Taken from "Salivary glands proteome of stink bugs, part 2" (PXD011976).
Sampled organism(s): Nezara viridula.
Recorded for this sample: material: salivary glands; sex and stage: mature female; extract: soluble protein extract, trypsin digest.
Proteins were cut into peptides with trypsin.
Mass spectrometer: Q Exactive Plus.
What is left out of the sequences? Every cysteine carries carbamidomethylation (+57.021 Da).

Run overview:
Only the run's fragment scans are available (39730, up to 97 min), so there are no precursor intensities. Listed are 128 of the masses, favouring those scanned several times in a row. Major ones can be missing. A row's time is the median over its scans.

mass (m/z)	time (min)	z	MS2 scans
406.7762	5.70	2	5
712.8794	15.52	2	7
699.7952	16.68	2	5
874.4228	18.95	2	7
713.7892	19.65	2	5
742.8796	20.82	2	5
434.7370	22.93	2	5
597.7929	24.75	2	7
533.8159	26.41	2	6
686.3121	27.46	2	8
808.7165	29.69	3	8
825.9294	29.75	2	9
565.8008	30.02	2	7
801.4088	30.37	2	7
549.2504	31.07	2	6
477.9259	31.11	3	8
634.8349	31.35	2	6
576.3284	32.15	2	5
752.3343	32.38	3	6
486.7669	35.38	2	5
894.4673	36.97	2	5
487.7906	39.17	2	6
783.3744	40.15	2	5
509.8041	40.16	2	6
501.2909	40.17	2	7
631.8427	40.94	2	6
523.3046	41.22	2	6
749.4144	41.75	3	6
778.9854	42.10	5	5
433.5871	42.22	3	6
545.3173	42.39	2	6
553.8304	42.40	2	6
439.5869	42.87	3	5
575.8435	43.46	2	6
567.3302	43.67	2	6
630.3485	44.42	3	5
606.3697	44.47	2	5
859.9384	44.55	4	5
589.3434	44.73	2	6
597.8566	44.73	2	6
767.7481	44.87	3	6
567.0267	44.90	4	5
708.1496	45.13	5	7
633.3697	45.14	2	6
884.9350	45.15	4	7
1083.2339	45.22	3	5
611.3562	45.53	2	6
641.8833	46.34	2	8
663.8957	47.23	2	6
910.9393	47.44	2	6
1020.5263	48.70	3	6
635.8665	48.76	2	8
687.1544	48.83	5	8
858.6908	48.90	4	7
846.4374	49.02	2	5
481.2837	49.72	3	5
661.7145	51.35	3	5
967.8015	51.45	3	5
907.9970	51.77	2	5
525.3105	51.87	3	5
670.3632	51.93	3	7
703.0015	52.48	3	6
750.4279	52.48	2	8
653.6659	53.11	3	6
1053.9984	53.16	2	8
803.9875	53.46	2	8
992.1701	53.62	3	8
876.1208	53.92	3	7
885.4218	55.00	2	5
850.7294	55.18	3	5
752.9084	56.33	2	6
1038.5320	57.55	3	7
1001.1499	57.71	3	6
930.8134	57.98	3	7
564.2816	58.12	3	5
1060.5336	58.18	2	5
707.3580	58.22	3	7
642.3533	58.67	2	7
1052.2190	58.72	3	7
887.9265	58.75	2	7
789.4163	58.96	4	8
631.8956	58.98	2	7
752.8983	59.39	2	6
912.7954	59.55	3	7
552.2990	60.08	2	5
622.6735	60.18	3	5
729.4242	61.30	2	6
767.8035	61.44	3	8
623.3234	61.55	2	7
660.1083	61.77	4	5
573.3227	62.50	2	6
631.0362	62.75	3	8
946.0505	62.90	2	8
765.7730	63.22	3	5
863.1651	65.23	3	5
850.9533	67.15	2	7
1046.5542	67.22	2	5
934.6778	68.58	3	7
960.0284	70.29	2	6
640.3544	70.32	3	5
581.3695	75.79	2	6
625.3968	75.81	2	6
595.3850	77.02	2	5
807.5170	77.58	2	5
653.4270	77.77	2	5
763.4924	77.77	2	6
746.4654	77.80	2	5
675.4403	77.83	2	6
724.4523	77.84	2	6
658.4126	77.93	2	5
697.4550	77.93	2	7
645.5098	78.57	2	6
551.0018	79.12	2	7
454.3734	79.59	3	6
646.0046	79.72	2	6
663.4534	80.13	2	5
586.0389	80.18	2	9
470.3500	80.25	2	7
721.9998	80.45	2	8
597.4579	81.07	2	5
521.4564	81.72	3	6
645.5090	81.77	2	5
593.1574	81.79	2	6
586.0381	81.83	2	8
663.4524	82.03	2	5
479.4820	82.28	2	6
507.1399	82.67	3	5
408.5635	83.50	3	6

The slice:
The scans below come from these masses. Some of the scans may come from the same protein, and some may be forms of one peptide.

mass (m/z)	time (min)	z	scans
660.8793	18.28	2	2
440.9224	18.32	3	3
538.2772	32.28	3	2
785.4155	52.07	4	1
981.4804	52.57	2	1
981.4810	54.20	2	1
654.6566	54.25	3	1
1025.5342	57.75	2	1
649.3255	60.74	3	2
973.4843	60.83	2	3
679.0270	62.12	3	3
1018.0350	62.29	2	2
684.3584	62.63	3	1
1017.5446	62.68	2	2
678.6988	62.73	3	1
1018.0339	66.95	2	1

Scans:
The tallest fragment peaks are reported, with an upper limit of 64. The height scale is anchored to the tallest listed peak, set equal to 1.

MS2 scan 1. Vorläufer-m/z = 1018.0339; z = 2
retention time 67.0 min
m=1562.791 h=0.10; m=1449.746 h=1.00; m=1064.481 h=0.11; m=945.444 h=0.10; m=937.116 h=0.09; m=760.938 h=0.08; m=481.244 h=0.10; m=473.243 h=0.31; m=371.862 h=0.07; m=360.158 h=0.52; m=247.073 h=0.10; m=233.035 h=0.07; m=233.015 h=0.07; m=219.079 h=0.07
Peak assignments:
m/z 1449.746: y14
m/z 360.158: b3
m/z 473.243: b4
m/z 481.244: y4
m/z 247.073: b2
m/z 219.079: a2
Best match: N[+0.9840]MIILPEMVGSIVGVYNGK
Match confidence: highly likely
From: 40S ribosomal protein S15 (NEZAVI_LOCUS9465, A0A9P0MPN6)

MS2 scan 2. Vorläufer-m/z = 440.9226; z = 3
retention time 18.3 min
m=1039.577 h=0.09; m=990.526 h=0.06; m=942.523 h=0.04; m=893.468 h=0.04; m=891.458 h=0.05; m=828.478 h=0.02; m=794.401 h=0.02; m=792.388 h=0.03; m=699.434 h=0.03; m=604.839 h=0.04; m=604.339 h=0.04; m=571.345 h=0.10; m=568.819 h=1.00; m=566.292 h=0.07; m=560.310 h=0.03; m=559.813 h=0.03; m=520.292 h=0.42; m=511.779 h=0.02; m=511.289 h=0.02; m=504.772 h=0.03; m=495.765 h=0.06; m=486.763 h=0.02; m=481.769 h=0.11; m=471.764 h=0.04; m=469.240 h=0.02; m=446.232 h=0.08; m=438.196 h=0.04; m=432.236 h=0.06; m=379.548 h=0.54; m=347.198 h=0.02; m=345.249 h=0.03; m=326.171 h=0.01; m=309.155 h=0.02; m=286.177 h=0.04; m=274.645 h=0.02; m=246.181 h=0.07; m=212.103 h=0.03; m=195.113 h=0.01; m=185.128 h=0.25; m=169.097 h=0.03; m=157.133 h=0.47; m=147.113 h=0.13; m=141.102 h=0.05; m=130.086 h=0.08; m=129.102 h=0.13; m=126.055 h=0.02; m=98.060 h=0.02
Peak assignments:
m/z 568.819: y10++
m/z 379.548: y10+++
m/z 157.133: a2
m/z 520.292: y9++
m/z 185.128: b2
m/z 147.113: y1
m/z 129.102: y1-H2O
m/z 571.345: y5
m/z 1039.577: y9
m/z 130.086: y1-NH3
m/z 246.181: y2
m/z 566.292: internal PPNEK
m/z 141.102: internal AP-CO
m/z 604.839: y11++ M+1
m/z 604.339: y11++
m/z 471.764: y8++
m/z 942.523: y8
m/z 438.196: internal PPNE
m/z 286.177: y5++
m/z 560.310: y10-NH3++
m/z 699.434: y6
m/z 559.813: y10-H2O++
m/z 345.249: y3
m/z 212.103: internal PN
m/z 169.097: internal AP
m/z 347.198: y9+++
m/z 828.478: y7
m/z 511.779: y9-NH3++
m/z 309.155: internal PPN
m/z 469.240: internal PNEK
m/z 511.289: y9-H2O++
m/z 195.113: internal PP
m/z 326.171: internal PEV
Best match: LAPPNEKPEVVK
Match confidence: almost certain
From: 40S ribosomal protein S15 (NEZAVI_LOCUS9465, A0A9P0MPN6)

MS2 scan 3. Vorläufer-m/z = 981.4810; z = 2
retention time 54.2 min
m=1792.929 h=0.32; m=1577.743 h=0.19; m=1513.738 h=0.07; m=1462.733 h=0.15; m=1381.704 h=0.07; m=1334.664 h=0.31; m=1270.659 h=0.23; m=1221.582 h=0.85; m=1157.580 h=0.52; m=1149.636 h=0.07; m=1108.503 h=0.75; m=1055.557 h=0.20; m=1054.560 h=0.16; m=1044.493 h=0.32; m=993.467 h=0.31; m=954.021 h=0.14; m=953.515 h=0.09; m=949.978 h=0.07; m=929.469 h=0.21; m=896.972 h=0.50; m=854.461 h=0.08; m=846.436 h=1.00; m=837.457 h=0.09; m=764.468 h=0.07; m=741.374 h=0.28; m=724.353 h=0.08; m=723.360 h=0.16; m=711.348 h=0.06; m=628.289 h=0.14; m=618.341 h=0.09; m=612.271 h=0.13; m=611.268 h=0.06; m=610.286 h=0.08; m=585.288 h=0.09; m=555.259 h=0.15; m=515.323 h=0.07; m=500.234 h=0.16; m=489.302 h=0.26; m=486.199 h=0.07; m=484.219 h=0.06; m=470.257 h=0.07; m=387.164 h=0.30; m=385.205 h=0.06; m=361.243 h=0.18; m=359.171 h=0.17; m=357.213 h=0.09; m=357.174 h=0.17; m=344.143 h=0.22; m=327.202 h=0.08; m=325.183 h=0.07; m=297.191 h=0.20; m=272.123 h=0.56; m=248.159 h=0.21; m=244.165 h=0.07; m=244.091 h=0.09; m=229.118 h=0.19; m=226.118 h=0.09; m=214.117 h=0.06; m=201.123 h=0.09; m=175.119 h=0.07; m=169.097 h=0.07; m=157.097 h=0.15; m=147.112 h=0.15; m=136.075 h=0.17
Peak assignments:
m/z 846.436: y7
m/z 1221.582: y10
m/z 1108.503: y9
m/z 272.123: b3
m/z 1157.580: y10-CH4SO
m/z 1044.493: y9-CH4SO
m/z 1334.664: y11
m/z 993.467: y8
m/z 741.374: b7
m/z 489.302: y4
m/z 1270.659: y11-CH4SO
m/z 344.143: internal DLD
m/z 929.469: y8-CH4SO
m/z 248.159: y2
m/z 1577.743: y13
m/z 229.118: internal DL
m/z 361.243: y3
m/z 357.174: internal LDQ
m/z 500.234: b5
m/z 723.360: b7-H2O
m/z 147.112: y1
m/z 1462.733: y12
m/z 157.097: b2
m/z 628.289: b6
m/z 357.213: a4
m/z 244.091: internal DQ
m/z 201.123: internal DL-CO
m/z 618.341: y5
m/z 610.286: b6-H2O
m/z 724.353: b7-NH3
m/z 854.461: b8
m/z 470.257: internal LDQL
m/z 486.199: internal PMEQ
m/z 385.205: b4
m/z 611.268: b6-NH3
Best match: GVDLDQLLDM[+15.9949]PMEQLTK
Match confidence: almost certain
From: 40S ribosomal protein S15 (NEZAVI_LOCUS9465, A0A9P0MPN6)

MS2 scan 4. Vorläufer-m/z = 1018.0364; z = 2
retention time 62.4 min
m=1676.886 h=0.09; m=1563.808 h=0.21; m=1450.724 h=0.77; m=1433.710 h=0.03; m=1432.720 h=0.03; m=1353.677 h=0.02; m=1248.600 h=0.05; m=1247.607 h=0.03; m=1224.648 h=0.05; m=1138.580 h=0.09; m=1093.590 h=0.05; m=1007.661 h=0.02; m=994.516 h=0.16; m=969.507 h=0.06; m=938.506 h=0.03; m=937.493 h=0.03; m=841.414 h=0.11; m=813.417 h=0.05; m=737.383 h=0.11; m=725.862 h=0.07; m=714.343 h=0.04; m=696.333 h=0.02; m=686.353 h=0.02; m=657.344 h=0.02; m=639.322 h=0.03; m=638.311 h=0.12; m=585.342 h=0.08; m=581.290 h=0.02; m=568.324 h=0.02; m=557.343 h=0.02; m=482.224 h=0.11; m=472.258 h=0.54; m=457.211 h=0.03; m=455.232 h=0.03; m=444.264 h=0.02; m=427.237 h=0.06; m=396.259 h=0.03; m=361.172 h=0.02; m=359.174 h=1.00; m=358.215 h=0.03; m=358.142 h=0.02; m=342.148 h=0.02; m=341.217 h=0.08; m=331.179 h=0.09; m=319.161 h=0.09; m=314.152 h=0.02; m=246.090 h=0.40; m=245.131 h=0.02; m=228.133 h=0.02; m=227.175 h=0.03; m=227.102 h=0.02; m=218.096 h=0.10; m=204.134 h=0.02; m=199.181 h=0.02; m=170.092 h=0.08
Peak assignments:
m/z 359.174: b3
m/z 1450.724: y14
m/z 472.258: b4
m/z 246.090: b2
m/z 1563.808: y15
m/z 994.516: y10
m/z 638.311: y6
m/z 482.224: y4
m/z 737.383: y7
m/z 218.096: a2
m/z 1676.886: y16
m/z 331.179: a3
m/z 319.161: y3
m/z 585.342: b5
m/z 725.862: y14++
m/z 1093.590: y11
m/z 455.232: b4-NH3
m/z 227.175: internal II
m/z 457.211: internal PEMV
m/z 1432.720: y14-H2O
m/z 358.215: internal MII
m/z 937.493: y9
m/z 358.142: internal PEM
m/z 342.148: b3-NH3
m/z 1353.677: y13
m/z 227.102: internal PE
m/z 199.181: internal II-CO
m/z 557.343: a5
m/z 444.264: a4
m/z 204.134: y2
m/z 581.290: y5
m/z 245.131: internal MI
Best match: NMIILPEMVGSIVGVYN[+0.9840]GK
Match confidence: almost certain
From: 40S ribosomal protein S15 (NEZAVI_LOCUS9465, A0A9P0MPN6)

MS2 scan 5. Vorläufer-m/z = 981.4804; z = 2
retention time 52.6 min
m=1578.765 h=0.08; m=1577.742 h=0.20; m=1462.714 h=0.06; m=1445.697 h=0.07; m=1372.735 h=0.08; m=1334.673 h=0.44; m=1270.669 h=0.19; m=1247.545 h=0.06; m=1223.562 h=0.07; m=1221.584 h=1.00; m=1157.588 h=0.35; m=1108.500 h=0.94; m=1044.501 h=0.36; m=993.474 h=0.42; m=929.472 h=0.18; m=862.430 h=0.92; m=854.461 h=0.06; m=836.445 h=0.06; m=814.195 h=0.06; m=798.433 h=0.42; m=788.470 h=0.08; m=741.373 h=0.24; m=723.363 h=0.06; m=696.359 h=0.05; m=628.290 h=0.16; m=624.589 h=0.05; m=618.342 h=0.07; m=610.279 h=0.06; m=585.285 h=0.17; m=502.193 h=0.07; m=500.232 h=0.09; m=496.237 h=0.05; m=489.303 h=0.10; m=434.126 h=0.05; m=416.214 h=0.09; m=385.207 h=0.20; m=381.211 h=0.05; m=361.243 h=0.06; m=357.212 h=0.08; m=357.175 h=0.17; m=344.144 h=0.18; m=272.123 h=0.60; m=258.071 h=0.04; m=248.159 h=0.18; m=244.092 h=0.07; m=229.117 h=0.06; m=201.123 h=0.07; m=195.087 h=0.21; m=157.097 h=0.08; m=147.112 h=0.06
Same precursor as scan 3, but 2 min earlier. A modification may sit on another residue here, which would move the fragments between the two sites. Recurring here: that scan's y4, y5, y8, y9, y10, y11, y12 and y13.
Peak assignments:
m/z 1221.584: y10
m/z 1108.500: y9
m/z 862.430: y7
m/z 272.123: b3
m/z 1334.673: y11
m/z 993.474: y8
m/z 798.433: y7-CH4SO
m/z 1044.501: y9-CH4SO
m/z 1157.588: y10-CH4SO
m/z 741.373: b7
m/z 1577.742: y13
m/z 385.207: b4
m/z 1270.669: y11-CH4SO
m/z 248.159: y2
m/z 344.144: internal DLD
m/z 929.472: y8-CH4SO
m/z 357.175: internal LDQ
m/z 628.290: b6
m/z 489.303: y4
m/z 500.232: b5
m/z 357.212: a4
m/z 157.097: b2
m/z 201.123: internal DL-CO
m/z 244.092: internal DQ
m/z 502.193: internal PM[+15.9949]EQ
m/z 1445.697: y12-NH3
m/z 618.342: y5
m/z 854.461: b8
m/z 229.117: internal DL
m/z 147.112: y1
m/z 361.243: y3
m/z 1462.714: y12
m/z 723.363: b7-H2O
m/z 836.445: b8-H2O
m/z 610.279: b6-H2O
Best match: GVDLDQLLDMPM[+15.9949]EQLTK
Match confidence: almost certain
From: 40S ribosomal protein S15 (NEZAVI_LOCUS9465, A0A9P0MPN6)

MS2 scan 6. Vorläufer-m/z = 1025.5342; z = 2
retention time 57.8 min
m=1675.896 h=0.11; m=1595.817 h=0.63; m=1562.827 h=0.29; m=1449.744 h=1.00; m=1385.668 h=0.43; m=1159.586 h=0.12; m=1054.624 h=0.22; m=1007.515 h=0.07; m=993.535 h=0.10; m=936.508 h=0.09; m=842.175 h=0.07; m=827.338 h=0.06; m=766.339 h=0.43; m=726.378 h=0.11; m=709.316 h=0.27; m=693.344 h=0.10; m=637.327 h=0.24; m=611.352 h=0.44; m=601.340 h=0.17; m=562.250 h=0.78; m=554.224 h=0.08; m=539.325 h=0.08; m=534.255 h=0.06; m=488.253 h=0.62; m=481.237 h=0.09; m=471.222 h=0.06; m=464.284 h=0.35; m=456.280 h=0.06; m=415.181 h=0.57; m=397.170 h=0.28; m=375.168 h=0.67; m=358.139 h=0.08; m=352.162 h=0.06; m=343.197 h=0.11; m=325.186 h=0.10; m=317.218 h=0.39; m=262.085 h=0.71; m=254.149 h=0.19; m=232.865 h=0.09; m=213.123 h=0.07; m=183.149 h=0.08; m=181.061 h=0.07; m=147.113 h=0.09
Relative to scan 1, the neutral mass is about 15.00 Da heavier. Shared peaks include scan 1's y4 and y14. Shifted by that mass: scan 1's b3 to 375.168, b4 to 488.253.
Peak assignments:
m/z 1449.744: y14
m/z 262.085: b2
m/z 375.168: b3
m/z 488.253: b4
m/z 1562.827: y15
m/z 637.327: y6
m/z 601.340: b5
m/z 1675.896: y16
m/z 993.535: y10
m/z 147.113: y1
m/z 481.237: y4
m/z 936.508: y9
m/z 358.139: b3-NH3
m/z 471.222: b4-NH3
Best match: NM[+15.9949]IILPEMVGSIVGVYNGK
Match confidence: highly likely
From: 40S ribosomal protein S15 (NEZAVI_LOCUS9465, A0A9P0MPN6)

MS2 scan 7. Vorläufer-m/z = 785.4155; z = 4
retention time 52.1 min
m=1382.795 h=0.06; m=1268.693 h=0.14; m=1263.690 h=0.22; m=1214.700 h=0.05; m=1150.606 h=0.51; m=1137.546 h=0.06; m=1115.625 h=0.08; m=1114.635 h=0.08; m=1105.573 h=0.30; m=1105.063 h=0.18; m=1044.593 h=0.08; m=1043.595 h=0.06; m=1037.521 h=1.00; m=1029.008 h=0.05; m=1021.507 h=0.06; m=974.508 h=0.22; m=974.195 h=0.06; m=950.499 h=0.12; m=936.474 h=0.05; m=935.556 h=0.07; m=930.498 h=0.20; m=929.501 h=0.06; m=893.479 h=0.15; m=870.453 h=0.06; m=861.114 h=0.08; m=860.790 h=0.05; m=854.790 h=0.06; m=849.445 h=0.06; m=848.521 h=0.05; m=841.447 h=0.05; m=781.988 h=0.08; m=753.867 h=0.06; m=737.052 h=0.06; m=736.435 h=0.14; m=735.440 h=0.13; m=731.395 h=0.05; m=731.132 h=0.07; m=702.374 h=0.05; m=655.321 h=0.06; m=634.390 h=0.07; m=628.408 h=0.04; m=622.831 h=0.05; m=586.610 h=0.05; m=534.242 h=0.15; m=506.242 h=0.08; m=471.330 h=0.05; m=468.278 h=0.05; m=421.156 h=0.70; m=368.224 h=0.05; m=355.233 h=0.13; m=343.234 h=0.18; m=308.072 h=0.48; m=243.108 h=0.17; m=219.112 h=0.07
Peak assignments:
m/z 1105.573: y19++ M+1
m/z 930.498: b8
m/z 1105.063: y19++
m/z 343.234: y3
m/z 893.479: y23+++
m/z 1268.693: y11
m/z 735.440: y6
m/z 219.112: b2
m/z 634.390: y5
m/z 935.556: y8
m/z 737.052: y19+++
m/z 974.195: y25+++
m/z 1137.546: b20-NH3++
m/z 702.374: y24++++
m/z 1029.008: b18++
m/z 841.447: y14++
m/z 848.521: y7
m/z 368.224: y6++
m/z 468.278: y8++
m/z 471.330: y4
Best match: AFNQVEIKPEMIGHYLGEFSLTYKPVK
Match confidence: highly likely
From: 40S ribosomal protein S15 (NEZAVI_LOCUS9465, A0A9P0MPN6)

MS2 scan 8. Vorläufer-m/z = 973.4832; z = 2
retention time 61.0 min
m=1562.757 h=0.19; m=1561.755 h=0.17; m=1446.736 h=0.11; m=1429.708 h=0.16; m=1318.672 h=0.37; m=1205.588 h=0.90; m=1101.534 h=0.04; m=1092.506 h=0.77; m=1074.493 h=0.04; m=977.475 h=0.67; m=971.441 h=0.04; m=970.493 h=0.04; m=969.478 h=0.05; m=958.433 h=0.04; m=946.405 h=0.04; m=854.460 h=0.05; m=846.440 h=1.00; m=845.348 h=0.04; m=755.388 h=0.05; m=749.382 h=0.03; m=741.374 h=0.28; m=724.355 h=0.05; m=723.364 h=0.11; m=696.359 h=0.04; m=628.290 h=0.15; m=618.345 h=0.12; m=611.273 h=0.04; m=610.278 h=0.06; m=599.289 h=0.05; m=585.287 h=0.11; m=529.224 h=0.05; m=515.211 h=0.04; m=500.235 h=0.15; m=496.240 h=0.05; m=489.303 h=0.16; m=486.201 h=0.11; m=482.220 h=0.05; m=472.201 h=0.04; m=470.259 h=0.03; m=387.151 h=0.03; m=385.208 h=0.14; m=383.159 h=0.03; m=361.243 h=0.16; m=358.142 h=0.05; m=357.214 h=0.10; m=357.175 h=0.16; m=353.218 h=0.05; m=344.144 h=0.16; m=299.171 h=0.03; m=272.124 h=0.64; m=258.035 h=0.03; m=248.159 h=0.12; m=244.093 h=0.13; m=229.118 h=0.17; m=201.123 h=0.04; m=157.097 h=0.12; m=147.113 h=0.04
Compared with scan 5, the neutral mass is about 15.99 Da lighter. The peaks in common include scan 5's b6, b7, b8, y1, y2, y3, y4 and y5. Shifted by that mass: scan 5's y7 to 846.440, y8 to 977.475, y9 to 1092.506, y10 to 1205.588, y11 to 1318.672.
Peak assignments:
m/z 846.440: y7
m/z 1205.588: y10
m/z 1092.506: y9
m/z 977.475: y8
m/z 272.124: b3
m/z 1318.672: y11
m/z 741.374: b7
m/z 1562.757: y13 M+1
m/z 1561.755: y13
m/z 229.118: internal DL
m/z 361.243: y3
m/z 344.144: internal DLD
m/z 489.303: y4
m/z 1429.708: y12-NH3
m/z 357.175: internal LDQ
m/z 628.290: b6
m/z 500.235: b5
m/z 385.208: b4
m/z 244.093: internal DQ
m/z 618.345: y5
m/z 248.159: y2
m/z 157.097: b2
m/z 1446.736: y12
m/z 723.364: b7-H2O
m/z 486.201: internal PMEQ
m/z 357.214: a4
m/z 610.278: b6-H2O
m/z 599.289: internal PMEQL
m/z 724.355: b7-NH3
m/z 969.478: b9
m/z 482.220: b5-H2O
m/z 854.460: b8
m/z 358.142: internal PME
m/z 472.201: internal DLDQ
m/z 201.123: internal DL-CO
m/z 611.273: b6-NH3
m/z 1074.493: y9-H2O
m/z 147.113: y1
m/z 749.382: y6
m/z 470.259: internal LDQL
Best match: GVDLDQLLDMPMEQLTK
Match confidence: almost certain
From: 40S ribosomal protein S15 (NEZAVI_LOCUS9465, A0A9P0MPN6)

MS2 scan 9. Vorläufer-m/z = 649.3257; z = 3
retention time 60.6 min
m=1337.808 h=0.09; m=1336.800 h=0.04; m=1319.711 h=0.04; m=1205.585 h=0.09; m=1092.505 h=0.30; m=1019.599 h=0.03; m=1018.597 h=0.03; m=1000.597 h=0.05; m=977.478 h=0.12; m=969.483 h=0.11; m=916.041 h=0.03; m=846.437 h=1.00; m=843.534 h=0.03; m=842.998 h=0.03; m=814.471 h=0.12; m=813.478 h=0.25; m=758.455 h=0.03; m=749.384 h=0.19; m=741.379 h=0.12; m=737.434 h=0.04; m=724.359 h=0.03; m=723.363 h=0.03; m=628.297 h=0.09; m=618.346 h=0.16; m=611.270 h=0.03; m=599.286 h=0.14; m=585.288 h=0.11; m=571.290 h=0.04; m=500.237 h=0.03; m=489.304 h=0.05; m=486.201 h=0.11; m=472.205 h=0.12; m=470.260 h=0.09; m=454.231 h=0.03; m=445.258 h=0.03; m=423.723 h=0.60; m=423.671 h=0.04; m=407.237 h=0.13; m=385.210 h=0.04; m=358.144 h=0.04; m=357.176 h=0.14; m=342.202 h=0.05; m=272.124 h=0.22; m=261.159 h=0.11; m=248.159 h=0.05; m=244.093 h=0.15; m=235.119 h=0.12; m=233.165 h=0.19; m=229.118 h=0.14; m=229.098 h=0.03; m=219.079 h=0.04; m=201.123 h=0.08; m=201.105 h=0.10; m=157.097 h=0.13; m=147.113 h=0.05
Same neutral mass as scan 8, at another charge and at about the same time. Shared peaks include that scan's y2, y4, y5, y6, y7, y8, y9 and y10.
Peak assignments:
m/z 846.437: y7
m/z 423.723: y7++
m/z 1092.505: y9
m/z 272.124: b3
m/z 749.384: y6
m/z 618.346: y5
m/z 244.093: internal DQ
m/z 357.176: internal LDQ
m/z 229.118: internal DL
m/z 599.286: internal PMEQL
m/z 157.097: b2
m/z 472.205: internal DLDQ
m/z 977.478: y8
m/z 741.379: b7
m/z 486.201: internal PMEQ
m/z 969.483: b9
m/z 201.105: internal MP-CO
m/z 470.260: internal LDQL
m/z 628.297: b6
m/z 1205.585: y10
m/z 201.123: internal DL-CO
m/z 147.113: y1
m/z 489.304: y4
m/z 342.202: internal LLD
m/z 248.159: y2
m/z 358.144: internal PME
m/z 385.210: b4
m/z 724.359: b7-NH3
m/z 723.363: b7-H2O
m/z 500.237: b5
m/z 229.098: internal MP
m/z 611.270: b6-NH3
Best match: GVDLDQLLDMPMEQLTK
Match confidence: almost certain
From: 40S ribosomal protein S15 (NEZAVI_LOCUS9465, A0A9P0MPN6)

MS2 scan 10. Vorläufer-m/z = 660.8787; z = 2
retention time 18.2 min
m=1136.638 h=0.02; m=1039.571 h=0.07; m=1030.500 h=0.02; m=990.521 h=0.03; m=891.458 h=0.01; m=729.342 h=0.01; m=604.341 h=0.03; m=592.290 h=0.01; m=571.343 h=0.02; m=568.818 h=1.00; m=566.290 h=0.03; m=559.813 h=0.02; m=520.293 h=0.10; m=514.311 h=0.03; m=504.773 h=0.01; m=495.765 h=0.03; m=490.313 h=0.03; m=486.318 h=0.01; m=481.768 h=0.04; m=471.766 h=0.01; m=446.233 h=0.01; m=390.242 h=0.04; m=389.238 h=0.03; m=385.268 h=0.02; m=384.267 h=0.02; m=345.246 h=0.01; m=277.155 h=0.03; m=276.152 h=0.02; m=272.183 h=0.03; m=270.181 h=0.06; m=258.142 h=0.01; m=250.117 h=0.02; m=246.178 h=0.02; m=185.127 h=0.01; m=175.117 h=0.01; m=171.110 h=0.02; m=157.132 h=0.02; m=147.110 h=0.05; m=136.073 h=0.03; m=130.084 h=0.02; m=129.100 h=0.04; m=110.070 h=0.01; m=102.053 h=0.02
The same neutral mass as scan 2, in a different charge state and at about the same time. Shared peaks include that scan's y2, y3, y5, y8++, y9, y9++, y10++ and y11++.
Peak assignments:
m/z 568.818: y10++
m/z 520.293: y9++
m/z 1039.571: y9
m/z 147.110: y1
m/z 604.341: y11++
m/z 566.290: internal PPNEK
m/z 246.178: y2
m/z 1136.638: y10
m/z 130.084: y1-NH3
m/z 559.813: y10-H2O++
m/z 157.132: a2
m/z 571.343: y5
m/z 102.053: imm E
m/z 258.142: internal EK
m/z 345.246: y3
m/z 185.127: b2
m/z 471.766: y8++
Best match: LAPPNEKPEVVK
Match confidence: almost certain
From: 40S ribosomal protein S15 (NEZAVI_LOCUS9465, A0A9P0MPN6)

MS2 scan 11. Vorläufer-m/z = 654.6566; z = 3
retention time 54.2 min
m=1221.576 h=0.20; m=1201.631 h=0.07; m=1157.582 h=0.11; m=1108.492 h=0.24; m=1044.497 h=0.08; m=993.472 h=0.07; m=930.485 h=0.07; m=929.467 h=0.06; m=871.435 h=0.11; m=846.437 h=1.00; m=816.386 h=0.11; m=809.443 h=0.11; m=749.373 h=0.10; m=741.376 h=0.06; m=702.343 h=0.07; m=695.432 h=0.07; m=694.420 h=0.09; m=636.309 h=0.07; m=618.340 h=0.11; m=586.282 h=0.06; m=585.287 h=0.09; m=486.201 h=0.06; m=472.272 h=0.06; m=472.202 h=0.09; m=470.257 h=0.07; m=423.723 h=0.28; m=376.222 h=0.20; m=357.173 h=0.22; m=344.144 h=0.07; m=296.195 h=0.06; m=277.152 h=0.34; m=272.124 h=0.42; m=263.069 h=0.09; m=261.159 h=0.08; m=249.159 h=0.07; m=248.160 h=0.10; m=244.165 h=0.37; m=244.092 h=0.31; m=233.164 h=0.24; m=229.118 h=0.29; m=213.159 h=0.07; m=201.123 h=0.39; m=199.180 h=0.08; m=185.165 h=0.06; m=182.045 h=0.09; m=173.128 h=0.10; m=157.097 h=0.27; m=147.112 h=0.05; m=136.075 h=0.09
Same neutral mass as scan 3, at another charge and at about the same time. Recurring here: scan 3's b7, y1, y2, y5, y7, y8, y9 and y10.
Peak assignments:
m/z 846.437: y7
m/z 272.124: b3
m/z 423.723: y7++
m/z 157.097: b2
m/z 1108.492: y9
m/z 357.173: internal LDQ
m/z 1221.576: y10
m/z 618.340: y5
m/z 1157.582: y10-CH4SO
m/z 749.373: y6
m/z 248.160: y2
m/z 472.202: internal DLDQ
m/z 1044.497: y9-CH4SO
m/z 344.144: internal DLD
m/z 470.257: internal LDQL
m/z 993.472: y8
m/z 741.376: b7
m/z 486.201: internal PMEQ
m/z 472.272: y4-NH3
m/z 147.112: y1
Best match: GVDLDQLLDM[+15.9949]PMEQLTK
Match confidence: almost certain
From: 40S ribosomal protein S15 (NEZAVI_LOCUS9465, A0A9P0MPN6)

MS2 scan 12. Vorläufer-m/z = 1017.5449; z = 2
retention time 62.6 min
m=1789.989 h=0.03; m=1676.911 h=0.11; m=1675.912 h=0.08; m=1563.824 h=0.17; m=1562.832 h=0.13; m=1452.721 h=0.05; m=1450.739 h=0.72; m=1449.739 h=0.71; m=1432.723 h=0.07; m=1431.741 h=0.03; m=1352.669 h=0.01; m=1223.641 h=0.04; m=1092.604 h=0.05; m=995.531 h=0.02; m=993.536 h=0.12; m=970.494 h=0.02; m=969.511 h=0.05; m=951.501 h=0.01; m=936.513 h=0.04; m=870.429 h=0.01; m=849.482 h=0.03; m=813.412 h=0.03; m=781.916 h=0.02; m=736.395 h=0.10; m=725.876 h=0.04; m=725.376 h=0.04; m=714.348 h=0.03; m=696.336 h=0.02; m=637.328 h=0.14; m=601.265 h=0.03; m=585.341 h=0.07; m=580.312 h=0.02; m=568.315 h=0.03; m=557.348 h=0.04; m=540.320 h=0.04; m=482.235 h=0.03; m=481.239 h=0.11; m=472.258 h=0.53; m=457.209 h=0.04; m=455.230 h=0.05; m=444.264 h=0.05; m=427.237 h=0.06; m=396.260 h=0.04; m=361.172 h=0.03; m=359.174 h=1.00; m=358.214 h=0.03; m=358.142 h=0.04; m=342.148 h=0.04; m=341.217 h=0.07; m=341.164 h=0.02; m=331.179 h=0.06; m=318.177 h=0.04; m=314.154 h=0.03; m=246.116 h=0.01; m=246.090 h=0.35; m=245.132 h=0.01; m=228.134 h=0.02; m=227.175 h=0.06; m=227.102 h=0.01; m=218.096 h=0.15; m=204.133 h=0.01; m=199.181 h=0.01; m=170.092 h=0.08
Compared with scan 1, the neutral mass is about 0.98 Da lighter. Shared peaks include that scan's y4 and y14. Shifted by that mass: scan 1's b2 to 246.090, b3 to 359.174, b4 to 472.258.
Peak assignments:
m/z 359.174: b3
m/z 1450.739: y14 M+1
m/z 1449.739: y14
m/z 472.258: b4
m/z 246.090: b2
m/z 1563.824: y15 M+1
m/z 218.096: a2
m/z 637.328: y6
m/z 1562.832: y15
m/z 993.536: y10
m/z 481.239: y4
m/z 1676.911: y16 M+1
m/z 736.395: y7
m/z 1675.912: y16
m/z 1432.723: y14-NH3
m/z 585.341: b5
m/z 331.179: a3
m/z 227.175: internal II
m/z 1092.604: y11
m/z 455.230: b4-NH3
m/z 444.264: a4
m/z 457.209: internal PEMV
m/z 1223.641: y12
m/z 725.876: y14++ M+1
m/z 318.177: y3
m/z 725.376: y14++
m/z 557.348: a5
m/z 358.142: internal PEM
m/z 936.513: y9
m/z 342.148: b3-NH3
m/z 1431.741: y14-H2O
m/z 358.214: internal MII
m/z 568.315: b5-NH3
m/z 601.265: internal PEMVGS
m/z 849.482: y8
m/z 341.164: b3-H2O
m/z 781.916: y15++
m/z 580.312: y5
m/z 199.181: internal II-CO
m/z 204.133: y2
m/z 245.132: internal MI
m/z 227.102: internal PE
Best match: NMIILPEMVGSIVGVYNGK
Match confidence: almost certain
From: 40S ribosomal protein S15 (NEZAVI_LOCUS9465, A0A9P0MPN6)

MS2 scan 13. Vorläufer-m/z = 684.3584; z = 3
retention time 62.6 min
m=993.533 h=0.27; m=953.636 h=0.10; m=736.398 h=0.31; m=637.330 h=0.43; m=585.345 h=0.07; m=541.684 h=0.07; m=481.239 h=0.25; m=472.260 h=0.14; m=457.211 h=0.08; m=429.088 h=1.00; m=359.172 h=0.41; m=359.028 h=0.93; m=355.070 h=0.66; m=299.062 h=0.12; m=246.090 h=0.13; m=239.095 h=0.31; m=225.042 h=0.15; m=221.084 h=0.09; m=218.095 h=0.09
Peak assignments:
m/z 637.330: y6
m/z 359.172: b3
m/z 736.398: y7
m/z 993.533: y10
m/z 481.239: y4
m/z 472.260: b4
m/z 246.090: b2
m/z 218.095: a2
m/z 585.345: b5
Best match: NMIILPEM[+15.9949]VGSIVGVYNGK selected as M+1
Match confidence: highly likely
From: 40S ribosomal protein S15 (NEZAVI_LOCUS9465, A0A9P0MPN6)

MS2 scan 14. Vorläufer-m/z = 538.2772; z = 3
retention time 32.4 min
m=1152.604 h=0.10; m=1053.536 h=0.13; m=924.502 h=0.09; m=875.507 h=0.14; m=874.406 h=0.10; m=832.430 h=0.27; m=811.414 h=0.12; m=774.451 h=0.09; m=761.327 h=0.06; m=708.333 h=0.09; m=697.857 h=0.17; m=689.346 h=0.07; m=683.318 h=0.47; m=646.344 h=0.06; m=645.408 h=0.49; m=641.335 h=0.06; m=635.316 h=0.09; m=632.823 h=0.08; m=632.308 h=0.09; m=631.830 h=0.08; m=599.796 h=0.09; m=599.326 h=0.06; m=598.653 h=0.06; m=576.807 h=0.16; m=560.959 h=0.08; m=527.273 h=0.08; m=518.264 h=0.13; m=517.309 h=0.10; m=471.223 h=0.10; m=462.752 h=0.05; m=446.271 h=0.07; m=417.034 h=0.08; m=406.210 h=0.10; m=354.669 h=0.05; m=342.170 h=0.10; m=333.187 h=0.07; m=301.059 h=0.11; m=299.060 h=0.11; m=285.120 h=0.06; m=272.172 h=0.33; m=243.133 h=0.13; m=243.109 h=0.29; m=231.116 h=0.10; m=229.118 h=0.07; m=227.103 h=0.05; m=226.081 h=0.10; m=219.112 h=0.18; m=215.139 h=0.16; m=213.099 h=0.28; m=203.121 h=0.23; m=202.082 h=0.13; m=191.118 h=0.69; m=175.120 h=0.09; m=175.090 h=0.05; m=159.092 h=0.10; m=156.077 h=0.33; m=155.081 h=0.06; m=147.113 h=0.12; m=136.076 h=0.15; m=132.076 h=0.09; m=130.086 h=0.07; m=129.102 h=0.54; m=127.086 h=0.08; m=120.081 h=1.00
Peak assignments:
m/z 120.081: imm F
m/z 191.118: a2
m/z 683.318: y6
m/z 156.077: y1
m/z 243.109: internal NQ
m/z 213.099: y2
m/z 219.112: b2
m/z 697.857: y12++
m/z 215.139: internal EI-CO
m/z 576.807: y10++
m/z 1053.536: y9
m/z 243.133: internal EI
m/z 518.264: y9-H2O++
m/z 811.414: y7
m/z 471.223: internal NQVE
m/z 1152.604: y10
m/z 406.210: y7++
m/z 924.502: y8
m/z 635.316: b11-H2O++
m/z 631.830: y11-H2O++
m/z 527.273: y9++
m/z 689.346: y12-NH3++
m/z 229.118: internal VE
m/z 227.103: internal PE
m/z 462.752: y8++
Best match: AFNQVEIKPEMIGH
Match confidence: almost certain
From: 40S ribosomal protein S15 (NEZAVI_LOCUS9465, A0A9P0MPN6)

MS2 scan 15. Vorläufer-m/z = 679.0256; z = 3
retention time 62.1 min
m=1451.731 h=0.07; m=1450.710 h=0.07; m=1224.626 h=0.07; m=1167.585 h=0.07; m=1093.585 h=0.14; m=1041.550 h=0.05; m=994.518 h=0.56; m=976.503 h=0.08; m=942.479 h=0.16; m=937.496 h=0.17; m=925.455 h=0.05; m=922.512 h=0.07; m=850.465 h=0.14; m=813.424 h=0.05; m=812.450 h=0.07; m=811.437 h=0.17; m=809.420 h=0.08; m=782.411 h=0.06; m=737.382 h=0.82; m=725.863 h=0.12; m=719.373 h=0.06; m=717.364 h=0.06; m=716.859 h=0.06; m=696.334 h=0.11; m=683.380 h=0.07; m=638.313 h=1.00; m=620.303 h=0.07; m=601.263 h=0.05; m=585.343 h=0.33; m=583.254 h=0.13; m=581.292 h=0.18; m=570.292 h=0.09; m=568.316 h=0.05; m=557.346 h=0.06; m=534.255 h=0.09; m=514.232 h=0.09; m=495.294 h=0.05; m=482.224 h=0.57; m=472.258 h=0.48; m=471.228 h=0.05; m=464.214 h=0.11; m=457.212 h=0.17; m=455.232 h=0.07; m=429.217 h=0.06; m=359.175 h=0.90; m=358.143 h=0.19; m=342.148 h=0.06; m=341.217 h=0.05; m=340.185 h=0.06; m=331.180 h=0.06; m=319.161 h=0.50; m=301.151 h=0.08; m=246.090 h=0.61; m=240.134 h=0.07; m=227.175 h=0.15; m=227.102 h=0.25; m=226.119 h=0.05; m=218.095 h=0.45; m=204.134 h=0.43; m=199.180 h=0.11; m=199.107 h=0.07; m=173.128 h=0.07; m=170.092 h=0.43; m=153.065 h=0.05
The same neutral mass as scan 4, at another charge and at about the same time. Recurring here: scan 4's y5, y6, y7, y9, y10, y11, y14 and y14++.
Peak assignments:
m/z 638.313: y6
m/z 359.175: b3
m/z 737.382: y7
m/z 246.090: b2
m/z 482.224: y4
m/z 994.518: y10
m/z 319.161: y3
m/z 472.258: b4
m/z 218.095: a2
m/z 204.134: y2
m/z 585.343: b5
m/z 227.102: internal PE
m/z 358.143: internal PEM
m/z 581.292: y5
m/z 457.212: internal PEMV
m/z 811.437: b7
m/z 937.496: y9
m/z 942.479: b8
m/z 227.175: internal II
m/z 1093.585: y11
m/z 850.465: y8
m/z 725.863: y14++
m/z 464.214: y4-H2O
m/z 199.180: internal II-CO
m/z 514.232: internal PEMVG
m/z 301.151: y3-H2O
m/z 976.503: y10-H2O
m/z 1450.710: y14
m/z 199.107: internal PE-CO
m/z 1167.585: b11-H2O
m/z 455.232: b4-NH3
m/z 1224.626: y12
m/z 340.185: internal LPE
m/z 717.364: y14-H2O++ M+1
m/z 782.411: y15++
m/z 716.859: y14-H2O++
m/z 342.148: b3-NH3
m/z 557.346: a5
m/z 331.180: a3
m/z 1041.550: b9
m/z 925.455: b8-NH3
m/z 568.316: b5-NH3
m/z 601.263: internal PEMVGS
m/z 471.228: internal LPEM
Best match: NMIILPEMVGSIVGVYN[+0.9840]GK
Match confidence: almost certain
From: 40S ribosomal protein S15 (NEZAVI_LOCUS9465, A0A9P0MPN6)

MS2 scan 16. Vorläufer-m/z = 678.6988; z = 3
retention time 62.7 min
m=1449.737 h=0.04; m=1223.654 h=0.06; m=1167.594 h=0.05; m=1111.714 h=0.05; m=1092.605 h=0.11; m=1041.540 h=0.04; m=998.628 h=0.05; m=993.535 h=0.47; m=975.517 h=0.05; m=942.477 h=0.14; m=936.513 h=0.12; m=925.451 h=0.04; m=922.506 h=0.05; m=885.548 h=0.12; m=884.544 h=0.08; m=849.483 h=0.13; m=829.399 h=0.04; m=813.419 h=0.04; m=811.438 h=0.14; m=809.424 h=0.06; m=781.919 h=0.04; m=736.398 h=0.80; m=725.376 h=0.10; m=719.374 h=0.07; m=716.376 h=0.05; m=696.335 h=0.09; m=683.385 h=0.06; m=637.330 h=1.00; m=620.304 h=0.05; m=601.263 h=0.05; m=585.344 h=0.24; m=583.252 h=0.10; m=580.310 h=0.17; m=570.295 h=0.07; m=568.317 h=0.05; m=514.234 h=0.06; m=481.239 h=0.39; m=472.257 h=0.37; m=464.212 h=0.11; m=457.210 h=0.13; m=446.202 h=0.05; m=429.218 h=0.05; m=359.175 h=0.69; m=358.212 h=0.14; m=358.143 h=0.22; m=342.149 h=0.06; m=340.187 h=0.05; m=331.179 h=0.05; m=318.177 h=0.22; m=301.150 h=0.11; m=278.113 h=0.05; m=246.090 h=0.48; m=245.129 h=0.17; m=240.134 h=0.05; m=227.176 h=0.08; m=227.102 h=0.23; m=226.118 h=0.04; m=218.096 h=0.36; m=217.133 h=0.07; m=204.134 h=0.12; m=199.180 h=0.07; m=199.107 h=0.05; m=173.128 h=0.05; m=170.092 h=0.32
Same neutral mass as scan 12, at another charge and at about the same time. Shared peaks include that scan's y8, y9, y10, y11, y12, y14, y14++ and y15++.
Peak assignments:
m/z 637.330: y6
m/z 736.398: y7
m/z 359.175: b3
m/z 246.090: b2
m/z 993.535: y10
m/z 481.239: y4
m/z 472.257: b4
m/z 218.096: a2
m/z 585.344: b5
m/z 227.102: internal PE
m/z 358.143: internal PEM
m/z 318.177: y3
m/z 580.310: y5
m/z 942.477: b8
m/z 811.438: b7
m/z 457.210: internal PEMV
m/z 849.483: y8
m/z 936.513: y9
m/z 204.134: y2
m/z 464.212: y4-NH3
m/z 1092.605: y11
m/z 301.150: y3-NH3
m/z 725.376: y14++
m/z 227.176: internal II
m/z 199.180: internal II-CO
m/z 719.374: y7-NH3
m/z 342.149: b3-NH3
m/z 514.234: internal PEMVG
m/z 1223.654: y12
m/z 331.179: a3
m/z 278.113: internal YN
m/z 620.304: y6-NH3
m/z 568.317: b5-NH3
m/z 601.263: internal PEMVGS
m/z 1167.594: b11-H2O
m/z 340.187: internal LPE
m/z 975.517: y10-H2O
m/z 199.107: internal PE-CO
m/z 1041.540: b9
m/z 781.919: y15++
m/z 1449.737: y14
m/z 925.451: b8-NH3
Best match: NMIILPEMVGSIVGVYNGK
Match confidence: almost certain
From: 40S ribosomal protein S15 (NEZAVI_LOCUS9465, A0A9P0MPN6)

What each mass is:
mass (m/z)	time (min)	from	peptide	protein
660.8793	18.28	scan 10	LAPPNEKPEVVK	40S ribosomal protein S15 (A0A9P0MPN6)
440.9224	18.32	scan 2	LAPPNEKPEVVK	40S ribosomal protein S15 (A0A9P0MPN6)
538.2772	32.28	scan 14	AFNQVEIKPEMIGH	40S ribosomal protein S15 (A0A9P0MPN6)
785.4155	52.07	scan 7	AFNQVEIKPEMIGHYLGEFSLTYKPVK	40S ribosomal protein S15 (A0A9P0MPN6)
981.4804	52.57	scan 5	GVDLDQLLDMPM[+15.9949]EQLTK	40S ribosomal protein S15 (A0A9P0MPN6)
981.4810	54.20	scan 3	GVDLDQLLDM[+15.9949]PMEQLTK	40S ribosomal protein S15 (A0A9P0MPN6)
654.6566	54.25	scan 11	GVDLDQLLDM[+15.9949]PMEQLTK	40S ribosomal protein S15 (A0A9P0MPN6)
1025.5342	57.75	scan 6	NM[+15.9949]IILPEMVGSIVGVYNGK	40S ribosomal protein S15 (A0A9P0MPN6)
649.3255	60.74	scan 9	GVDLDQLLDMPMEQLTK	40S ribosomal protein S15 (A0A9P0MPN6)
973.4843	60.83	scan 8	GVDLDQLLDMPMEQLTK	40S ribosomal protein S15 (A0A9P0MPN6)
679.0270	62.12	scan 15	NMIILPEMVGSIVGVYN[+0.9840]GK	40S ribosomal protein S15 (A0A9P0MPN6)
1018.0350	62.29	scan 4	NMIILPEMVGSIVGVYN[+0.9840]GK	40S ribosomal protein S15 (A0A9P0MPN6)
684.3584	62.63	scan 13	NMIILPEM[+15.9949]VGSIVGVYNGK selected as M+1	40S ribosomal protein S15 (A0A9P0MPN6)
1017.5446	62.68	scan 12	NMIILPEMVGSIVGVYNGK	40S ribosomal protein S15 (A0A9P0MPN6)
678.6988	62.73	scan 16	NMIILPEMVGSIVGVYNGK	40S ribosomal protein S15 (A0A9P0MPN6)
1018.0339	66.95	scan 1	N[+0.9840]MIILPEMVGSIVGVYNGK	40S ribosomal protein S15 (A0A9P0MPN6)

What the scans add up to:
- Scans 1, 2, 3, 4, 5, 6, 7, 8, 9, 10, 11, 12, 13, 14, 15 and 16: 5 peptides of 40S ribosomal protein S15 (NEZAVI_LOCUS9465, A0A9P0MPN6). These scans cover residues 21-37, 69-80 and 85-130 of its 148 residues.